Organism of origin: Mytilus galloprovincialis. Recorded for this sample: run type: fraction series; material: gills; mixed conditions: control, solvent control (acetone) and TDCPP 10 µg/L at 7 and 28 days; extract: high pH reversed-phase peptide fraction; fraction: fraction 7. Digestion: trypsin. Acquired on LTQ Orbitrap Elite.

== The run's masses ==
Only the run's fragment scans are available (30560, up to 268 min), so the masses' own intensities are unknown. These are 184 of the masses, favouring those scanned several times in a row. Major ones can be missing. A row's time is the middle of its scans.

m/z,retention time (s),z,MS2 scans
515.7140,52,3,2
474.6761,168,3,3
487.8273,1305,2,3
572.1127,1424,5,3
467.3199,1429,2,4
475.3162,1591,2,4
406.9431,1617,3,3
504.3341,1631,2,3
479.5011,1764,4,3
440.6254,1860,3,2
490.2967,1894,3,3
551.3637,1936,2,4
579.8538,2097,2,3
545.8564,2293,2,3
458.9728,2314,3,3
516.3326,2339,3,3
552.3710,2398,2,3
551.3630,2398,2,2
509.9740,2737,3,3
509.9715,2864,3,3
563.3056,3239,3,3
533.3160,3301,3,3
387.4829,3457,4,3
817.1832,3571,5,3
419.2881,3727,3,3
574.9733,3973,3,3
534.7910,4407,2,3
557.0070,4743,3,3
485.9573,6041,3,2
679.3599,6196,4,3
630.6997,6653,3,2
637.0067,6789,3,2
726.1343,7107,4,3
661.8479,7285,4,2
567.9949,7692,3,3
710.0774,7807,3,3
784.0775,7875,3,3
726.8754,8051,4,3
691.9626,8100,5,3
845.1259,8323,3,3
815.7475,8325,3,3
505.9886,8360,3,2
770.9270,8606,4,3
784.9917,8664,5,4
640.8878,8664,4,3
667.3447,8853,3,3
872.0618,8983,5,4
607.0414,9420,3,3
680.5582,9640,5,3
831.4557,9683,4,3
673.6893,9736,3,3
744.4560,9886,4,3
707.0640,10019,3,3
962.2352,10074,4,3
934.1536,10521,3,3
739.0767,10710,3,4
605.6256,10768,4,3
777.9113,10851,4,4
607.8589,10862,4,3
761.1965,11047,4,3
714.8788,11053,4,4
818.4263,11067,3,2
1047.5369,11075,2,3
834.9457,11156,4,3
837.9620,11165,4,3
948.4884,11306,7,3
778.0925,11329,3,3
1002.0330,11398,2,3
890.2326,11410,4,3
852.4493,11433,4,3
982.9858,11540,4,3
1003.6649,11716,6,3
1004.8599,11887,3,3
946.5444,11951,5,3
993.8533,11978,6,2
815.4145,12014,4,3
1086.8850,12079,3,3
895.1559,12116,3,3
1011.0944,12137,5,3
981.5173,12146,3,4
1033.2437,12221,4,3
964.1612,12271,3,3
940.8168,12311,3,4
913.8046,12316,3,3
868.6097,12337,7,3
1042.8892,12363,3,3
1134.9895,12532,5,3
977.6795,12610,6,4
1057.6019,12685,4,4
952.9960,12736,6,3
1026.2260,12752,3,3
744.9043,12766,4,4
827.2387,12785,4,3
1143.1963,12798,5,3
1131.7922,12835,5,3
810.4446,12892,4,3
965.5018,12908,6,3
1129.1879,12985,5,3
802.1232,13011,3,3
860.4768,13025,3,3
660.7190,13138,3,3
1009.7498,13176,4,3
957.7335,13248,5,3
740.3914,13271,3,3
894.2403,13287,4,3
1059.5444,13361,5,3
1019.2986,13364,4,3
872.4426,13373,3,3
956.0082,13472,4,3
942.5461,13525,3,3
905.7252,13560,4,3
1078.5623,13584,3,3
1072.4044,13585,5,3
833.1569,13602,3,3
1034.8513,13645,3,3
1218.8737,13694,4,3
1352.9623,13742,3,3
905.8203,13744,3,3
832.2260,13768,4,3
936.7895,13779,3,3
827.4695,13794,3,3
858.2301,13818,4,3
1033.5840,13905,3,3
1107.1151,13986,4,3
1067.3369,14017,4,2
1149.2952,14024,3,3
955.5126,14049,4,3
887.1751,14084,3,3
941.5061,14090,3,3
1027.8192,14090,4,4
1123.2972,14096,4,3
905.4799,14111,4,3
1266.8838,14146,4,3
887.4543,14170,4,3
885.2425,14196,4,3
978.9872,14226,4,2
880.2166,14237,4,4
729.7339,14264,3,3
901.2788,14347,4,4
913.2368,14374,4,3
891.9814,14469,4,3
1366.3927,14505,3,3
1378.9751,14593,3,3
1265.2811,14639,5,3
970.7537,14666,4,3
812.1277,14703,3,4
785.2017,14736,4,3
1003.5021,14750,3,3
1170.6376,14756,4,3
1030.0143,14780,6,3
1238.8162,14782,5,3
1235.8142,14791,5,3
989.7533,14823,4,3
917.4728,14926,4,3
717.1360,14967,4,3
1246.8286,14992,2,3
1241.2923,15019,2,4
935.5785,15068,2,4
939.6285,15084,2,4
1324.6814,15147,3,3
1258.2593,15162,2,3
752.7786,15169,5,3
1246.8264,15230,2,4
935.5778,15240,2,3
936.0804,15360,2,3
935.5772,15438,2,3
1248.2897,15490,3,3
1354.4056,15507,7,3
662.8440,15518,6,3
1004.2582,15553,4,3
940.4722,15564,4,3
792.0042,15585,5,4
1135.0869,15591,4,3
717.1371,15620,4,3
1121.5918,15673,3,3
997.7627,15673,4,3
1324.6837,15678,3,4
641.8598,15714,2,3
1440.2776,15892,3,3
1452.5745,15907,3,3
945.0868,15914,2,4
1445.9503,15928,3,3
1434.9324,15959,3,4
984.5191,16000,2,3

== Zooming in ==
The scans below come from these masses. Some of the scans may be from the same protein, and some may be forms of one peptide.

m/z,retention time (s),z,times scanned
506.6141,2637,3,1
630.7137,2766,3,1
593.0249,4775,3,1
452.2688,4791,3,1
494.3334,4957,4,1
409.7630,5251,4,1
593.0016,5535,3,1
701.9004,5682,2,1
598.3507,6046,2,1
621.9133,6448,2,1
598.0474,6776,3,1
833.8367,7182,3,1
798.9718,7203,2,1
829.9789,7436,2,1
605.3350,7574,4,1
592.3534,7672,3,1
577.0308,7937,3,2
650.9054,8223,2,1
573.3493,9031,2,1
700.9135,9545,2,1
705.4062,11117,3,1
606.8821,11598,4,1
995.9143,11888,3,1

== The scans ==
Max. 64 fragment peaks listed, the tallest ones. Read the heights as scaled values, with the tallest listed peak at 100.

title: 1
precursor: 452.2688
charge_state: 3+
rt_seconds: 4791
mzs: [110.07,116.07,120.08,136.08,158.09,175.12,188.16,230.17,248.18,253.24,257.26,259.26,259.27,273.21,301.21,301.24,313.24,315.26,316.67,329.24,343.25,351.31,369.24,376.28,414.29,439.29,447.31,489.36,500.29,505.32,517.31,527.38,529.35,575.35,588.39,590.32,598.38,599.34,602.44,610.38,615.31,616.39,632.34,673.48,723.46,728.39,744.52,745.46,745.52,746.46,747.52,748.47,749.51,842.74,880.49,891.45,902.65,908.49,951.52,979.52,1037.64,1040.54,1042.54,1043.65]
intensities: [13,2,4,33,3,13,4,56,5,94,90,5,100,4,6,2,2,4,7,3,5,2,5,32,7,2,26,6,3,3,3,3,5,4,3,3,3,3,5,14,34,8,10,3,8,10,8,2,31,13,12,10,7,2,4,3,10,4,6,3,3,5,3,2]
Match: (+229.16)-RMDLYAK(+229.16)
How sure: high, 98%
Identified fragments:
Imm-Y 136.08
cleaved tag 230.17
b3^2 316.67
y1 376.28
y2 447.31
b2-NH3 500.29
b2 517.31
y3 610.38
b3-NH3 615.31
b3 632.34
y4 723.46
b4-NH3 728.39
a5 880.49
b5-NH3 891.45
b5 908.49
y6-H2O 951.52
b6 979.52

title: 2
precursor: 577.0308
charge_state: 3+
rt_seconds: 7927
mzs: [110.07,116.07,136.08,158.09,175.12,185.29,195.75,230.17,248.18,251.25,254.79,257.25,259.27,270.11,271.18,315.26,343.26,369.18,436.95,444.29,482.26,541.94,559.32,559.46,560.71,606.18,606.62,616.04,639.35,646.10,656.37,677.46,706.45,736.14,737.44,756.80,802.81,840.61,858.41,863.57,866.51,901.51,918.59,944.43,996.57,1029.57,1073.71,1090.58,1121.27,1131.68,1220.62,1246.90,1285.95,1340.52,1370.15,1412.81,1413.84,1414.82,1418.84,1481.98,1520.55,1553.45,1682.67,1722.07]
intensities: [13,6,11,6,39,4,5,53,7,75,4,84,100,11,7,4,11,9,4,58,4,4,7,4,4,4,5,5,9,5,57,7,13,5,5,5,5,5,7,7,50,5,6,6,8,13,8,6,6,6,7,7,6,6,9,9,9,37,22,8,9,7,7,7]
Match: (+229.16)-LK(+229.16)YPLPDGVLR
How sure: high, 99%
Identified fragments:
Imm-Y 136.08
y1-NH3 158.09
y1 175.12
cleaved tag 230.17
internal-PDG 270.11
y2-NH3 271.18
a1 315.26
b1 343.26
internal-PDGV 369.18
y4 444.29
internal-PDGVL 482.26
y5 559.32
y6-NH3 639.35
y6 656.37
b3 863.57
y8 866.51
y9 1029.57
b5 1073.71

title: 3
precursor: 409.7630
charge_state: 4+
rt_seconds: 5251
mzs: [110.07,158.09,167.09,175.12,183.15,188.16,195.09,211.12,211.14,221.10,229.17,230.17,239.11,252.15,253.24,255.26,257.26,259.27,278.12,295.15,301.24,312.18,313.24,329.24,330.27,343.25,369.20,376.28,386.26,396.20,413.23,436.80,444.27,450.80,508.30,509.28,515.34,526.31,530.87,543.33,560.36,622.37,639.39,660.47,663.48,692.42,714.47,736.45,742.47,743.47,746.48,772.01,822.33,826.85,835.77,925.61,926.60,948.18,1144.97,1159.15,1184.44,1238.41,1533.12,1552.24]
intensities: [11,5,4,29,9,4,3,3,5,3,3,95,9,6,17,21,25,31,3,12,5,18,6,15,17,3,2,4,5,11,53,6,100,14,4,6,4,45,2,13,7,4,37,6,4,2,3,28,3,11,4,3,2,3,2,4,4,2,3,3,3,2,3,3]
Match: (+229.16)-VDVK(+229.16)PLITHR
How sure: high, 99%
Identified fragments:
Imm-H 110.07
y1-NH3 158.09
y1 175.12
internal-PL-CO 183.15
internal-TH-CO 211.12
internal-PL 211.14
internal-TH-H2O 221.10
cleaved tag 230.17
internal-TH 239.11
y2-NH3 295.15
a1 301.24
y2 312.18
b1 329.24
y3-NH3 396.20
y3 413.23
b2 444.27
b4^2 450.80
y4-H2O 508.30
y4-NH3 509.28
a3 515.34
y4 526.31
b3 543.33
y5-NH3 622.37
y5 639.39
y6 736.45

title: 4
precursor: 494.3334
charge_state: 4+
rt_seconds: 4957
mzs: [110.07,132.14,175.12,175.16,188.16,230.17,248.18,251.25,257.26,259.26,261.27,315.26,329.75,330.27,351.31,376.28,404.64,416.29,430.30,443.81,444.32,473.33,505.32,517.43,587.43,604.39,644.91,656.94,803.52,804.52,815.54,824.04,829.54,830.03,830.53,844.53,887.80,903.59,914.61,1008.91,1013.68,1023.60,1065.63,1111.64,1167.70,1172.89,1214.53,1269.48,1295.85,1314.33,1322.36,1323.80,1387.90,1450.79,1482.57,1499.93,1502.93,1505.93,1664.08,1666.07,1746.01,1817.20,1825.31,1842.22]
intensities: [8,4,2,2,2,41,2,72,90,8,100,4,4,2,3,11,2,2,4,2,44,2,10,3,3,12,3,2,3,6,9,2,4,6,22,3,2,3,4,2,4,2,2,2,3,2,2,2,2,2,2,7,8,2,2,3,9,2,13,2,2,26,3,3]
Match: (+229.16)-K(+229.16)VEVVK(+229.16)VEK(+229.16)
How sure: fairly high, 90%
Identified fragments:
cleaved tag 230.17
y1 376.28
y2 505.32
b1 587.43
y3 604.39
y7^2 644.91
b3 815.54
b4 914.61
b5 1013.68
y8 1387.90

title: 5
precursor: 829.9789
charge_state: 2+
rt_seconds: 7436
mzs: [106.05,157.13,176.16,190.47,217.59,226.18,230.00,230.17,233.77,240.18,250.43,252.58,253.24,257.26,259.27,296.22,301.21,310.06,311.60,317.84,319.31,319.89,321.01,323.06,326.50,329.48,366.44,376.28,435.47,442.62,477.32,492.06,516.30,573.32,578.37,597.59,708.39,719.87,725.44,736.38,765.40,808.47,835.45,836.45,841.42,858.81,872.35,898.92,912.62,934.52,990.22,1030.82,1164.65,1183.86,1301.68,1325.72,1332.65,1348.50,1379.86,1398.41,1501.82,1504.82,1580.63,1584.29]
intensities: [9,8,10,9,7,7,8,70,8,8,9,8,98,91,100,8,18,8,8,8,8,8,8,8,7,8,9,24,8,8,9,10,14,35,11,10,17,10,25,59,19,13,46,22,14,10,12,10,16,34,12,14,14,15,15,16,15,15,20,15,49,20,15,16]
Match: (+229.16)-ASGAGYVVFTTK(+229.16)
How sure: high, 99%
Identified fragments:
cleaved tag 230.17
b1 301.21
y1 376.28
y2 477.32
b4 516.30
b5 573.32
y3 578.37
a6 708.39
y4 725.44
b6 736.38
b7 835.45
b8 934.52

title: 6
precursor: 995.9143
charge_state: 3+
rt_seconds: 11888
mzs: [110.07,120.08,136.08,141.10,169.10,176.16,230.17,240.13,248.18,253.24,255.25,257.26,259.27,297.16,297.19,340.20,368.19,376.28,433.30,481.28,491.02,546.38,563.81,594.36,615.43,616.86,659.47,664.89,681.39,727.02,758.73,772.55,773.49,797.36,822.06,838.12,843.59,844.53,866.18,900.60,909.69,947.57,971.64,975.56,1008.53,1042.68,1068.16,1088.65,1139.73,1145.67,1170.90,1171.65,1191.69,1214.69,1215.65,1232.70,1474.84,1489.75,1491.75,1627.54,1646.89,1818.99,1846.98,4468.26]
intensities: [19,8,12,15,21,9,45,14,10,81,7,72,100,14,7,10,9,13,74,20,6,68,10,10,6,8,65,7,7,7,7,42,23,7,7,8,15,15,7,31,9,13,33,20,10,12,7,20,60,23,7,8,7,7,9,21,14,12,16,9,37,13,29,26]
Match: (+229.16)-AK(+229.16)DAMLGSIEGDLSPAAGALLIGK(+229.16)
How sure: high, 99%
Identified fragments:
internal-PA-CO 141.10
internal-PA 169.10
cleaved tag 230.17
internal-PAA 240.13
internal-PAAG 297.16
internal-PAAGA 368.19
y1 376.28
y2 433.30
internal-PAAGAL 481.28
y3 546.38
b8^2 616.86
y4 659.47
b9-NH3^2 664.89
y5 772.55
b3 773.49
y6 843.59
b4 844.53
y7 900.60
a5 947.57
y8 971.64
b5 975.56
y9 1042.68
b6 1088.65
y10 1139.73
b7 1145.67
b8-H2O 1214.69
b8 1232.70
b10 1474.84
b12 1646.89
b14 1846.98

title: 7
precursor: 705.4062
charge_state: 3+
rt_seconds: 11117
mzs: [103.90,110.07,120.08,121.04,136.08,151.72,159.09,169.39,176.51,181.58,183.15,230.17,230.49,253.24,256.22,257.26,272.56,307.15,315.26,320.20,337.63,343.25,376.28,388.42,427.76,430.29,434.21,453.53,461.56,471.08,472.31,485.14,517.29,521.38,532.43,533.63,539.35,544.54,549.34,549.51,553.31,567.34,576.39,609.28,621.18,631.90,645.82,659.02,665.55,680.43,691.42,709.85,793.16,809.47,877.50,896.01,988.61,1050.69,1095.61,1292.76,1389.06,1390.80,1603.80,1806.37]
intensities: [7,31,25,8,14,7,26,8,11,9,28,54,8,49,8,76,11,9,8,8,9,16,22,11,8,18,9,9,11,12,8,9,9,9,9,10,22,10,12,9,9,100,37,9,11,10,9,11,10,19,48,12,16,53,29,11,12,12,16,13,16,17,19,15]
Match: (+229.16)-LSHIEPIAFWDSLK(+229.16)
How sure: high, 99%
Identified fragments:
Imm-H 110.07
Imm-F 120.08
Imm-W 159.09
cleaved tag 230.17
a1 315.26
b1 343.25
y1 376.28
b2 430.29
a3 539.35
b3-H2O 549.34
b3 567.34
y3 576.39
b4 680.43
y4 691.42
b5 809.47
y5 877.50
y7 1095.61

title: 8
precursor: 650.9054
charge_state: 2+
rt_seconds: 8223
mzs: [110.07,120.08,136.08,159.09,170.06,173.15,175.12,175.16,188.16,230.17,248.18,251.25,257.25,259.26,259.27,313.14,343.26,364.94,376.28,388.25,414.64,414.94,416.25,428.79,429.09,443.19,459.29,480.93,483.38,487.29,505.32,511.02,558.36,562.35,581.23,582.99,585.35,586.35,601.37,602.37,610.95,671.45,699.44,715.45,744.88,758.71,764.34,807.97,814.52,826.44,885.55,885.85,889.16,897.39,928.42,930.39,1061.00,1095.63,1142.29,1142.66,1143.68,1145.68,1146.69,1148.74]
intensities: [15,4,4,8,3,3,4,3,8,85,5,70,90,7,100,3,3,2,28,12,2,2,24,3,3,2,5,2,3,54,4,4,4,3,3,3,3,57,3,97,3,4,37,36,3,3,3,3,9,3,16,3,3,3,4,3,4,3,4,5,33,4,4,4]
Match: (+229.16)-WAVLPEK(+229.16)
How sure: high, 99%
Identified fragments:
Imm-W 159.09
cleaved tag 230.17
y1 376.28
a1 388.25
b1 416.25
a2 459.29
b2 487.29
y2 505.32
a3 558.36
b3 586.35
y3 602.37
a4 671.45
b4 699.44
y4 715.45
y5 814.52
y6 885.55

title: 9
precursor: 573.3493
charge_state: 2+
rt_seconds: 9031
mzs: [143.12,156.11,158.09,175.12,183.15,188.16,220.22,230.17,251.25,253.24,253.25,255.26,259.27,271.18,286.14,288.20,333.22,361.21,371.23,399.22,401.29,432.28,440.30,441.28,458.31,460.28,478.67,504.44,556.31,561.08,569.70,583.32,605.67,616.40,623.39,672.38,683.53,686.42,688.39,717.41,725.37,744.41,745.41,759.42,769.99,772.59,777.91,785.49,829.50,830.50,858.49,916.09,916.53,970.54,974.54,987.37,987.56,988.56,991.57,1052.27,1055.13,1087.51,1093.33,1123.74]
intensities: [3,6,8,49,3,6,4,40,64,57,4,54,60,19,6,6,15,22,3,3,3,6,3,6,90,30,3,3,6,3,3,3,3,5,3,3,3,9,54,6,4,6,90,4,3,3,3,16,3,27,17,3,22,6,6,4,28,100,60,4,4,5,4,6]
Match: (+229.16)-MVLDGILR
How sure: high, 99%
Identified fragments:
y1-NH3 158.09
y1 175.12
cleaved tag 230.17
y2-NH3 271.18
internal-LDG 286.14
y2 288.20
a1 333.22
b1 361.21
internal-LDGI 399.22
y3 401.29
a2 432.28
y4-H2O 440.30
y4-NH3 441.28
y4 458.31
b2 460.28
y5-NH3 556.31
y6 686.42
b4 688.39
a5 717.41
b5 745.41
y7 785.49
a6 830.50
b6 858.49

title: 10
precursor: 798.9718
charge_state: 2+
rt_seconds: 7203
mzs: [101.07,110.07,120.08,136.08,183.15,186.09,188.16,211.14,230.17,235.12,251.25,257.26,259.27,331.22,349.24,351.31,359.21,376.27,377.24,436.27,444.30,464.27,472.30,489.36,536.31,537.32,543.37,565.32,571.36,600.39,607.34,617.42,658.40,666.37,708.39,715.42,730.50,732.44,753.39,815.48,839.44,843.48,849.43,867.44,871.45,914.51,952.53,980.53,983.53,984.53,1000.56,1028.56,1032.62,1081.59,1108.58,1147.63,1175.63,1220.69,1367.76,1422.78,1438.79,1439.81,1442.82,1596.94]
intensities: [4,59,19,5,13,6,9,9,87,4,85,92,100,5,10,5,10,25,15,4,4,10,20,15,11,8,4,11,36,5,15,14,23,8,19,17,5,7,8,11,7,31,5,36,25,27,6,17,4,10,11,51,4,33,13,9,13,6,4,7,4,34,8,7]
Match: (+229.16)-FSTTSNIQLK(+229.16)
How sure: high, 99%
Identified fragments:
Imm-Q 101.07
Imm-F 120.08
cleaved tag 230.17
a1 349.24
y1 376.27
b1 377.24
a2 436.27
b2 464.27
y2 489.36
a3 537.32
b3 565.32
y3-NH3 600.39
y3 617.42
b4 666.37
y4 730.50
b5 753.39
a6 839.44
b6-H2O 849.43
b6 867.44
a7 952.53
b7 980.53
y7 1032.62
b8 1108.58
parent 1596.94
Likely interfering peptide: (+229.16)-ELVSGQANFHPIYTAC(+57.02)K(+229.16) (3+), giving b2 472.30, y2 536.31, b3 571.36, y3 607.34, b4 658.40, y4 708.39, b5 715.42, b6 843.48, y5 871.45, b7 914.51, y6 984.53, b8 1028.56, y7 1081.59, b9 1175.63

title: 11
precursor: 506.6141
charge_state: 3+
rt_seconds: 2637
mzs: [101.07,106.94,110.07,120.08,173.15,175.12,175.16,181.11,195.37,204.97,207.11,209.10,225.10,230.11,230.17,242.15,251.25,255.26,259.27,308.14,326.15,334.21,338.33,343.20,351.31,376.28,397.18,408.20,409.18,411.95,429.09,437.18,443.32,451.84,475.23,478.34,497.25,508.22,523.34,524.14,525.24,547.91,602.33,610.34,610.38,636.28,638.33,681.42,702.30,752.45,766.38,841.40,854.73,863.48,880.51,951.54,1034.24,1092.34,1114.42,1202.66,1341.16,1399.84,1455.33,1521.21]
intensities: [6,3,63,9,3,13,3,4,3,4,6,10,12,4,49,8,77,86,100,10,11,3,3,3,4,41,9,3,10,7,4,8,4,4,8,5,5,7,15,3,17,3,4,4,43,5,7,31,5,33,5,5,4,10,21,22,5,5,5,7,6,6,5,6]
Match: IQTSHAQAASFK(+229.16)
How sure: high, 99%
Identified fragments:
Imm-Q 101.07
Imm-H 110.07
Imm-F 120.08
internal-AAS 230.11
cleaved tag 230.17
b2 242.15
internal-TSH-H2O 308.14
internal-TSH 326.15
b3 343.20
y1 376.28
internal-TSHA 397.18
internal-HAQA 408.20
y2 523.34
a6 610.34
y3 610.38
b6 638.33
y4 681.42
y5 752.45
b7 766.38
y6-NH3 863.48
y6 880.51
y7 951.54

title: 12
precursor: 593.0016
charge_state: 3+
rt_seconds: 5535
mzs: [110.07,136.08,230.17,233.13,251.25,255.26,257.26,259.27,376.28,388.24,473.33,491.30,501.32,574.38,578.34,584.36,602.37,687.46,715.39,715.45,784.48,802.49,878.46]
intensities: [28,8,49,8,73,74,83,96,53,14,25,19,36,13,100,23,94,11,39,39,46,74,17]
Match: (+229.16)-GTLTLSPYHSDK(+229.16)
How sure: high, 99%
Identified fragments:
Imm-H 110.07
Imm-Y 136.08
cleaved tag 230.17
y1 376.28
b2 388.24
a3 473.33
y2 491.30
b3 501.32
a4 574.38
y3 578.34
b4-H2O 584.36
b4 602.37
a5 687.46
y4 715.39
b5 715.45
b6-H2O 784.48
b6 802.49
y5 878.46

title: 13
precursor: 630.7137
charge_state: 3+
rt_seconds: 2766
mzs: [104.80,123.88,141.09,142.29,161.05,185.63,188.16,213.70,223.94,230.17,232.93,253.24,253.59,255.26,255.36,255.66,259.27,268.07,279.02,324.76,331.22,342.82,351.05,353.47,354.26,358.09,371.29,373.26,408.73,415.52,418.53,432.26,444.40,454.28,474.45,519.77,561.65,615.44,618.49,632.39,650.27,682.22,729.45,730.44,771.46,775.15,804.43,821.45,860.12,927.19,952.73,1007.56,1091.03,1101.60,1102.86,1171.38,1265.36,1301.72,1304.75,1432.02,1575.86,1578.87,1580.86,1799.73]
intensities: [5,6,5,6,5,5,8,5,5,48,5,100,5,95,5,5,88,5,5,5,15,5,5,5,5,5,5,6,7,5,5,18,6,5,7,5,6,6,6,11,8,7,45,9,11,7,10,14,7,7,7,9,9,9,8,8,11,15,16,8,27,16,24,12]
Match: (+229.16)-TTPTSSK(+229.16)PQQK(+229.16)
How sure: medium, 80%
Identified fragments:
cleaved tag 230.17
b1 331.22
b2 432.26
y3 632.39
y4 729.45
y10-H2O^2 771.46
b6 804.43

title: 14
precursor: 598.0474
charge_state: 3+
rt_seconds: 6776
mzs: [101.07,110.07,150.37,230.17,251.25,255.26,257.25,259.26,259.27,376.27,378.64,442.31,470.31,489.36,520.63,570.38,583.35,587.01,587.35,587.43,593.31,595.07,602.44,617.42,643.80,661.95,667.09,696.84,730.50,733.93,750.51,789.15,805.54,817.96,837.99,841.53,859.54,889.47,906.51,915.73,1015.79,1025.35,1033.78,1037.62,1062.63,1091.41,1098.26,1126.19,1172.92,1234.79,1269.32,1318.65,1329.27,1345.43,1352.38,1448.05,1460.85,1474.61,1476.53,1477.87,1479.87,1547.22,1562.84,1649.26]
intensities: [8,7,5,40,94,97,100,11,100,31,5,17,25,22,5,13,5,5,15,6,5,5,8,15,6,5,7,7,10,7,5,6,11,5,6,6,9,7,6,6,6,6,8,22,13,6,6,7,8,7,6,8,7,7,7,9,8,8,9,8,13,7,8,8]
Match: (+229.16)-K(+229.16)AFQELQIK(+229.16)
How sure: fairly high, 90%
Identified fragments:
Imm-Q 101.07
cleaved tag 230.17
y1 376.27
y2 489.36
b1 587.43
y3 617.42
y4 730.50
b3 805.54
y5-H2O 841.53
y5 859.54
b5 1062.63

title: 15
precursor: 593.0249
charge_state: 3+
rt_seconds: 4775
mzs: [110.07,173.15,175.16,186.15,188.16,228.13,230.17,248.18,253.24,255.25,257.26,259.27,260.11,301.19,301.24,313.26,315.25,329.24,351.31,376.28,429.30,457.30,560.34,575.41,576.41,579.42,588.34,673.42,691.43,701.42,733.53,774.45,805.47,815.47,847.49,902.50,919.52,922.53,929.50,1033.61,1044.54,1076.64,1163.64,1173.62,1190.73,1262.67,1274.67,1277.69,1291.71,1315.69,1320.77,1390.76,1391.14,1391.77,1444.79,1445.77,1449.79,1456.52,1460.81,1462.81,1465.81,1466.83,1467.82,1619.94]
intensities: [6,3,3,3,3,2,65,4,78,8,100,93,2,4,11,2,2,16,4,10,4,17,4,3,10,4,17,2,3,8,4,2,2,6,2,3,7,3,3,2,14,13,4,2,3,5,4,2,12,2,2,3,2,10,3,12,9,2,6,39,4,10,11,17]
Match: (+229.16)-VQMINNDK(+229.16)K(+229.16)
How sure: high, 99%
Identified fragments:
cleaved tag 230.17
a1 301.24
b1 329.24
y1 376.28
a2 429.30
b2 457.30
a3 560.34
b3 588.34
a4 673.42
b4 701.42
y2 733.53
b5 815.47
b6 929.50
b7 1044.54
y5 1076.64
y7 1320.77

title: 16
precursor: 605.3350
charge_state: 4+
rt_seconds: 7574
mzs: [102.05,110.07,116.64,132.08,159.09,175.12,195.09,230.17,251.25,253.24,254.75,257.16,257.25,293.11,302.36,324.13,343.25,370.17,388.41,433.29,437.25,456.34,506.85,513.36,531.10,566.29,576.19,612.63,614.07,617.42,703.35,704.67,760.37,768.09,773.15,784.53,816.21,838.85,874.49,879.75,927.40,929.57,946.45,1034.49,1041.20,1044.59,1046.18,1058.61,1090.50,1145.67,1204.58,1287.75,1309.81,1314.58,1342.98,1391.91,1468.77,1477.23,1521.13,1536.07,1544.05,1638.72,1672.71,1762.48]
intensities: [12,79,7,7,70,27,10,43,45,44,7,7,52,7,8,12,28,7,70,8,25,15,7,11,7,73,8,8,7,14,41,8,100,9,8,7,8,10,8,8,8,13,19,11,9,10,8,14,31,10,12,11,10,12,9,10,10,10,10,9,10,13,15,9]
Match: (+229.16)-ILGSK(+229.16)EEIGSWGHEYVR
How sure: high, 99%
Identified fragments:
Imm-E 102.05
Imm-H 110.07
Imm-W 159.09
y1 175.12
internal-GH 195.09
cleaved tag 230.17
y2-NH3 257.16
internal-EY 293.11
internal-GHE 324.13
b1 343.25
y3 437.25
b2 456.34
b3 513.36
y4 566.29
y5 703.35
y6 760.37
y7 946.45
y9 1090.50

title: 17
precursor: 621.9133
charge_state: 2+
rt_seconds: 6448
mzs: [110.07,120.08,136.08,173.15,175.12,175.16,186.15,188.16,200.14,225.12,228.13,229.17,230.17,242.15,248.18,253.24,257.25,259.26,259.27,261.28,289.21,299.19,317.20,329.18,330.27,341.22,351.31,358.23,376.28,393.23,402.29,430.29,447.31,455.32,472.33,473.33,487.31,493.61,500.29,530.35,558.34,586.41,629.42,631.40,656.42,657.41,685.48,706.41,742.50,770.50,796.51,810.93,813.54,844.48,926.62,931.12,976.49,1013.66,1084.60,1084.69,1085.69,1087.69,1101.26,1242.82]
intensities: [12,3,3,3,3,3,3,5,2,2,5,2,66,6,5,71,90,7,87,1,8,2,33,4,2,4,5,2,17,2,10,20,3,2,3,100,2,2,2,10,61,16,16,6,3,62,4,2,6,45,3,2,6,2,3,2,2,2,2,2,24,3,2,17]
Match: (+229.16)-SIQVIPK(+229.16)
How sure: fairly high, 90%
Identified fragments:
internal-QV-CO 200.14
internal-QV 228.13
cleaved tag 230.17
internal-IQ 242.15
a1 289.21
b1 317.20
internal-IQV 341.22
y1 376.28
a2 402.29
b2 430.29
y2-H2O 455.32
y2 473.33
a3 530.35
b3 558.34
y3 586.41
a4 629.42
b4 657.41
y4 685.48
a5 742.50
b5 770.50
y5-NH3 796.51
y5 813.54
y6 926.62
parent 1242.82

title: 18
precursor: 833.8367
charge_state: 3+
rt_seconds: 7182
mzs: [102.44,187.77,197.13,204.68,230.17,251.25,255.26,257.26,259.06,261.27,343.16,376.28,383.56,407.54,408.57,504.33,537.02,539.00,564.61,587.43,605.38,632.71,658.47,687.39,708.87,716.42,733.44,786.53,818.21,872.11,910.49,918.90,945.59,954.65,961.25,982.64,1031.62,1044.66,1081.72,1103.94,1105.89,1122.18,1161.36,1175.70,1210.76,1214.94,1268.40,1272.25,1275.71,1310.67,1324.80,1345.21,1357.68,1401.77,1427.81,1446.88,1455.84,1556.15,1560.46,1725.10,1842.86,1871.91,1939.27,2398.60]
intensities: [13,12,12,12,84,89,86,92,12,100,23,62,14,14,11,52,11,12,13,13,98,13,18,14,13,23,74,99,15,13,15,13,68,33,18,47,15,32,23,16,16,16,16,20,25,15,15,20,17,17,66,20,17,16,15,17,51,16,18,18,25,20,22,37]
Match: (+229.16)-K(+229.16)AQPVVENMVIVQTQK(+229.16)
How sure: high, 99%
Identified fragments:
internal-PV 197.13
cleaved tag 230.17
internal-VEN 343.16
y1 376.28
y2 504.33
b1 587.43
y3 605.38
b2 658.47
y4-NH3 716.42
y4 733.44
b3 786.53
y6 945.59
a5 954.65
b5 982.64
y7 1044.66
b6 1081.72
y8 1175.70
b7 1210.76
b8 1324.80
y10-NH3 1401.77
b9 1455.84

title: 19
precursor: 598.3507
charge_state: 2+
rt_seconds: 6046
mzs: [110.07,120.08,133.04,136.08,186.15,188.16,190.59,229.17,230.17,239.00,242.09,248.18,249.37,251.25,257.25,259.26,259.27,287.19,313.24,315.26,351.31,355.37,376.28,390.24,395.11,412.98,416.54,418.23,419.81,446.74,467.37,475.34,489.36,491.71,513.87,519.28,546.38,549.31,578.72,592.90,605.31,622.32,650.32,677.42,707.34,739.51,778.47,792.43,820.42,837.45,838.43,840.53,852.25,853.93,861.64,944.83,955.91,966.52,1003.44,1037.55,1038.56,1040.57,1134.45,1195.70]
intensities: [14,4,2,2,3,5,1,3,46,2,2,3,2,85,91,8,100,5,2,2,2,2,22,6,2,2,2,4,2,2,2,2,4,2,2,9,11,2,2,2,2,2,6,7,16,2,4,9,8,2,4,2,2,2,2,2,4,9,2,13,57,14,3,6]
Match: (+229.16)-GMTMGIK(+229.16)
How sure: high, 99%
Identified fragments:
cleaved tag 230.17
b1 287.19
y1 376.28
a2 390.24
b2 418.23
y6-NH3^2 446.74
y2 489.36
b3 519.28
y3 546.38
a4 622.32
b4 650.32
y4 677.42
b5 707.34
y5 778.47
a6 792.43
b6 820.42
parent 1195.70

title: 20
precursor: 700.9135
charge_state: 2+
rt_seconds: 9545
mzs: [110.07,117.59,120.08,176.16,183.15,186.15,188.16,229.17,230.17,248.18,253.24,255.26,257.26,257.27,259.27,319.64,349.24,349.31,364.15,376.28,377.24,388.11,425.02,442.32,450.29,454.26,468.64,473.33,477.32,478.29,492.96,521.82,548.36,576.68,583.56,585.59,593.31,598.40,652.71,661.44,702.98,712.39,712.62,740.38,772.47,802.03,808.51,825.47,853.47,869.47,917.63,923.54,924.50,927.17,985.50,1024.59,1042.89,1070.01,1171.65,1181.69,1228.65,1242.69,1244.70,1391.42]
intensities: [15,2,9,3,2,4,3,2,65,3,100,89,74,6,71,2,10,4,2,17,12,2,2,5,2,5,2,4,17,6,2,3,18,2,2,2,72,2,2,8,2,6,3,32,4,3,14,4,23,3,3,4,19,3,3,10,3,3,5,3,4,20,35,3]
Match: (+229.16)-FTDFLATK(+229.16)
How sure: high, 99%
Identified fragments:
Imm-F 120.08
cleaved tag 230.17
a1 349.24
internal-TDF 364.15
y1 376.28
b1 377.24
a2 450.29
y2 477.32
b2 478.29
y3 548.36
b3 593.31
y4 661.44
a4 712.39
b4 740.38
y5 808.51
a5 825.47
b5 853.47
y6 923.54
b6 924.50
y7 1024.59

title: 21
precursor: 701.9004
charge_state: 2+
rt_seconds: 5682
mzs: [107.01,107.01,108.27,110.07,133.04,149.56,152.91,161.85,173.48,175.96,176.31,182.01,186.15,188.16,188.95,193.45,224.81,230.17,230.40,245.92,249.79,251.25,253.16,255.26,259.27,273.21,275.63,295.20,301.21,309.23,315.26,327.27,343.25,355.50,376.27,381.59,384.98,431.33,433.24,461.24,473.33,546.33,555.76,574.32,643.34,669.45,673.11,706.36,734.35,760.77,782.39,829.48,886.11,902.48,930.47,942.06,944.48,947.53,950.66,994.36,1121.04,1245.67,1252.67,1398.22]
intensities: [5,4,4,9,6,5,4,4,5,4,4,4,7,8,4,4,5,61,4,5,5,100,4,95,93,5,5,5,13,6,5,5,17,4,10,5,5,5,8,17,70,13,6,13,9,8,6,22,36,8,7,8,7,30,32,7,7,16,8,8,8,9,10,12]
Match: (+229.16)-AC(+57.02)LC(+57.02)PVPK(+229.16)
How sure: high, 99%
Identified fragments:
Imm-C(cam) 133.04
cleaved tag 230.17
a1 273.21
b1 301.21
y1 376.27
a2 433.24
b2 461.24
y2 473.33
a3 546.33
b3 574.32
y4 669.45
a4 706.36
b4 734.35
y5 829.48
a6 902.48
b6 930.47

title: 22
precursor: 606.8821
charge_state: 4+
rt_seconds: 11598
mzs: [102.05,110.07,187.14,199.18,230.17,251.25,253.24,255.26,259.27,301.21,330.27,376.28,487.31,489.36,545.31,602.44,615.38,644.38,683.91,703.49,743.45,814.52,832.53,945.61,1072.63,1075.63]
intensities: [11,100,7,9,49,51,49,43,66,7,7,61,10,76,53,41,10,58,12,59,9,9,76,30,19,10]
Match: (+229.16)-SLDVVK(+229.16)EHLIETLLK(+229.16)
How sure: high, 99%
Identified fragments:
Imm-E 102.05
Imm-H 110.07
cleaved tag 230.17
y1 376.28
internal-K(+229.16)E 487.31
y2 489.36
b3 545.31
y3 602.44
b7^2 615.38
b4 644.38
b8^2 683.91
y4 703.49
b5 743.45
y5-H2O 814.52
y5 832.53
y6 945.61

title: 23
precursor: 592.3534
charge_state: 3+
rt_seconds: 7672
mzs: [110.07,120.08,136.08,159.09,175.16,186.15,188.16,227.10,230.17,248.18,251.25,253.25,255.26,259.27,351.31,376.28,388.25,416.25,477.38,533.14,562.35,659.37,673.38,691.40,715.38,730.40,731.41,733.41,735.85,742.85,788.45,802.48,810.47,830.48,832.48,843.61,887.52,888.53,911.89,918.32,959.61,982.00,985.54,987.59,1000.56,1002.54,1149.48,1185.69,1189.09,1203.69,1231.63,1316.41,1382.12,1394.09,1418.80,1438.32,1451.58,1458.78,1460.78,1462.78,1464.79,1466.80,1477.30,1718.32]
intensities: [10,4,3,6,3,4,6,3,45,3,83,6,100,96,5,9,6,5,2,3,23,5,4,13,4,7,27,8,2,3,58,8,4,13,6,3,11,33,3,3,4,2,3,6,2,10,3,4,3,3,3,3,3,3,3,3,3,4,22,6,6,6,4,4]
Match: (+229.16)-WK(+229.16)DVPEWK(+229.16)
How sure: high, 99%
Identified fragments:
Imm-W 159.09
cleaved tag 230.17
y1 376.28
a1 388.25
b1 416.25
y2 562.35
y3-H2O 673.38
y3 691.40
y4 788.45
y5 887.52
b3 888.53
a4 959.61
b4 987.59
y6 1002.54

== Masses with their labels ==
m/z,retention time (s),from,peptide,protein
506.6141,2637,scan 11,IQTSHAQAASFK(+229.16),Extended synaptotagmin-2 (A0A8B6FLN2)
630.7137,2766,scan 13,(+229.16)-TTPTSSK(+229.16)PQQK(+229.16) (uncertain),"Myosin XVI (A0A8B6CCH3), if the peptide is right"
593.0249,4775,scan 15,(+229.16)-VQMINNDK(+229.16)K(+229.16),Coatomer subunit delta (A0A8B6E248)
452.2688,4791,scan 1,(+229.16)-RMDLYAK(+229.16),Radial spoke 3 protein (A0A8B6HJ18)
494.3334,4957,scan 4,(+229.16)-K(+229.16)VEVVK(+229.16)VEK(+229.16),Extended synaptotagmin-2 (A0A8B6FLN2)
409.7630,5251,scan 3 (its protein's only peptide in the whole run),(+229.16)-VDVK(+229.16)PLITHR,Alcohol dehydrogenase-like C-terminal domain-containing protein (A0A8B6H5L0) (rests on one peptide)
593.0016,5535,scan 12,(+229.16)-GTLTLSPYHSDK(+229.16),26S proteasome non-ATPase regulatory subunit 2 (A0A8B6HPY9)
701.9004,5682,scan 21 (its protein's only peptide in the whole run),(+229.16)-AC(+57.02)LC(+57.02)PVPK(+229.16),Hemicentin-1 (A0A8B6EB50) (rests on one peptide)
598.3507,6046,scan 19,(+229.16)-GMTMGIK(+229.16),Extended synaptotagmin-2 (A0A8B6FLN2)
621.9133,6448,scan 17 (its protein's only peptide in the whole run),(+229.16)-SIQVIPK(+229.16),Papilin (A0A8B6GNB5) (rests on one peptide)
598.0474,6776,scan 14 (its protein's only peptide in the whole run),(+229.16)-K(+229.16)AFQELQIK(+229.16),Prefoldin subunit 1 (A0A8B6GLG4) (rests on one peptide)
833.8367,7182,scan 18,(+229.16)-K(+229.16)AQPVVENMVIVQTQK(+229.16),Ribosome-binding protein 1 (A0A8B6D5B5)
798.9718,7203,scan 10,(+229.16)-FSTTSNIQLK(+229.16),Coatomer subunit delta (A0A8B6E248)
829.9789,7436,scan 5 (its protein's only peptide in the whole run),(+229.16)-ASGAGYVVFTTK(+229.16),alpha-L-fucosidase (A0A8B6FXK8) (rests on one peptide)
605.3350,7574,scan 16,(+229.16)-ILGSK(+229.16)EEIGSWGHEYVR,26S proteasome non-ATPase regulatory subunit 2 (A0A8B6HPY9)
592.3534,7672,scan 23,(+229.16)-WK(+229.16)DVPEWK(+229.16),Myosin XVI (A0A8B6CCH3)
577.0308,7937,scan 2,(+229.16)-LK(+229.16)YPLPDGVLR,Extended synaptotagmin-2 (A0A8B6FLN2)
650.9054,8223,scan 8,(+229.16)-WAVLPEK(+229.16),Importin-7 (A0A8B6CT69)
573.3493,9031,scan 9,(+229.16)-MVLDGILR,Radial spoke 3 protein (A0A8B6HJ18)
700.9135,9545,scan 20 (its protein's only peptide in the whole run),(+229.16)-FTDFLATK(+229.16),L-dopachrome isomerase (A0A451FY67) (rests on one peptide)
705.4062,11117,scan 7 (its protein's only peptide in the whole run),(+229.16)-LSHIEPIAFWDSLK(+229.16),LRRCT domain-containing protein (A0A8B6BKV3) (rests on one peptide)
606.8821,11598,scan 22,(+229.16)-SLDVVK(+229.16)EHLIETLLK(+229.16),VWFA domain-containing protein (A0A8B6FVB6)
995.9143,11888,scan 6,(+229.16)-AK(+229.16)DAMLGSIEGDLSPAAGALLIGK(+229.16),VWFA domain-containing protein (A0A8B6FVB6)

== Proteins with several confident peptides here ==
- Scans 1 and 9: 2 peptides of Radial spoke 3 protein (MGAL_10B012158, A0A8B6HJ18). These scans cover residues 314-321 and 327-333 of its 403 residues.
- Scans 2, 4, 11 and 19: 4 peptides of Extended synaptotagmin-2 (MGAL_10B067209, A0A8B6FLN2). These scans cover residues 26-37, 85-91, 178-188 and 513-521 of its 706 residues.
- Scans 6 and 22: 2 peptides of VWFA domain-containing protein (MGAL_10B079265, A0A8B6FVB6). These scans cover residues 36-50 and 290-313 of its 1072 residues.
- Scans 10 and 15: 2 peptides of Coatomer subunit delta (MGAL_10B042941, A0A8B6E248). These scans cover residues 335-343 and 358-367 of its 531 residues.
- Scans 12 and 16: 2 peptides of 26S proteasome non-ATPase regulatory subunit 2 (MGAL_10B074769, A0A8B6HPY9). These scans cover residues 128-144 and 767-778 of its 901 residues.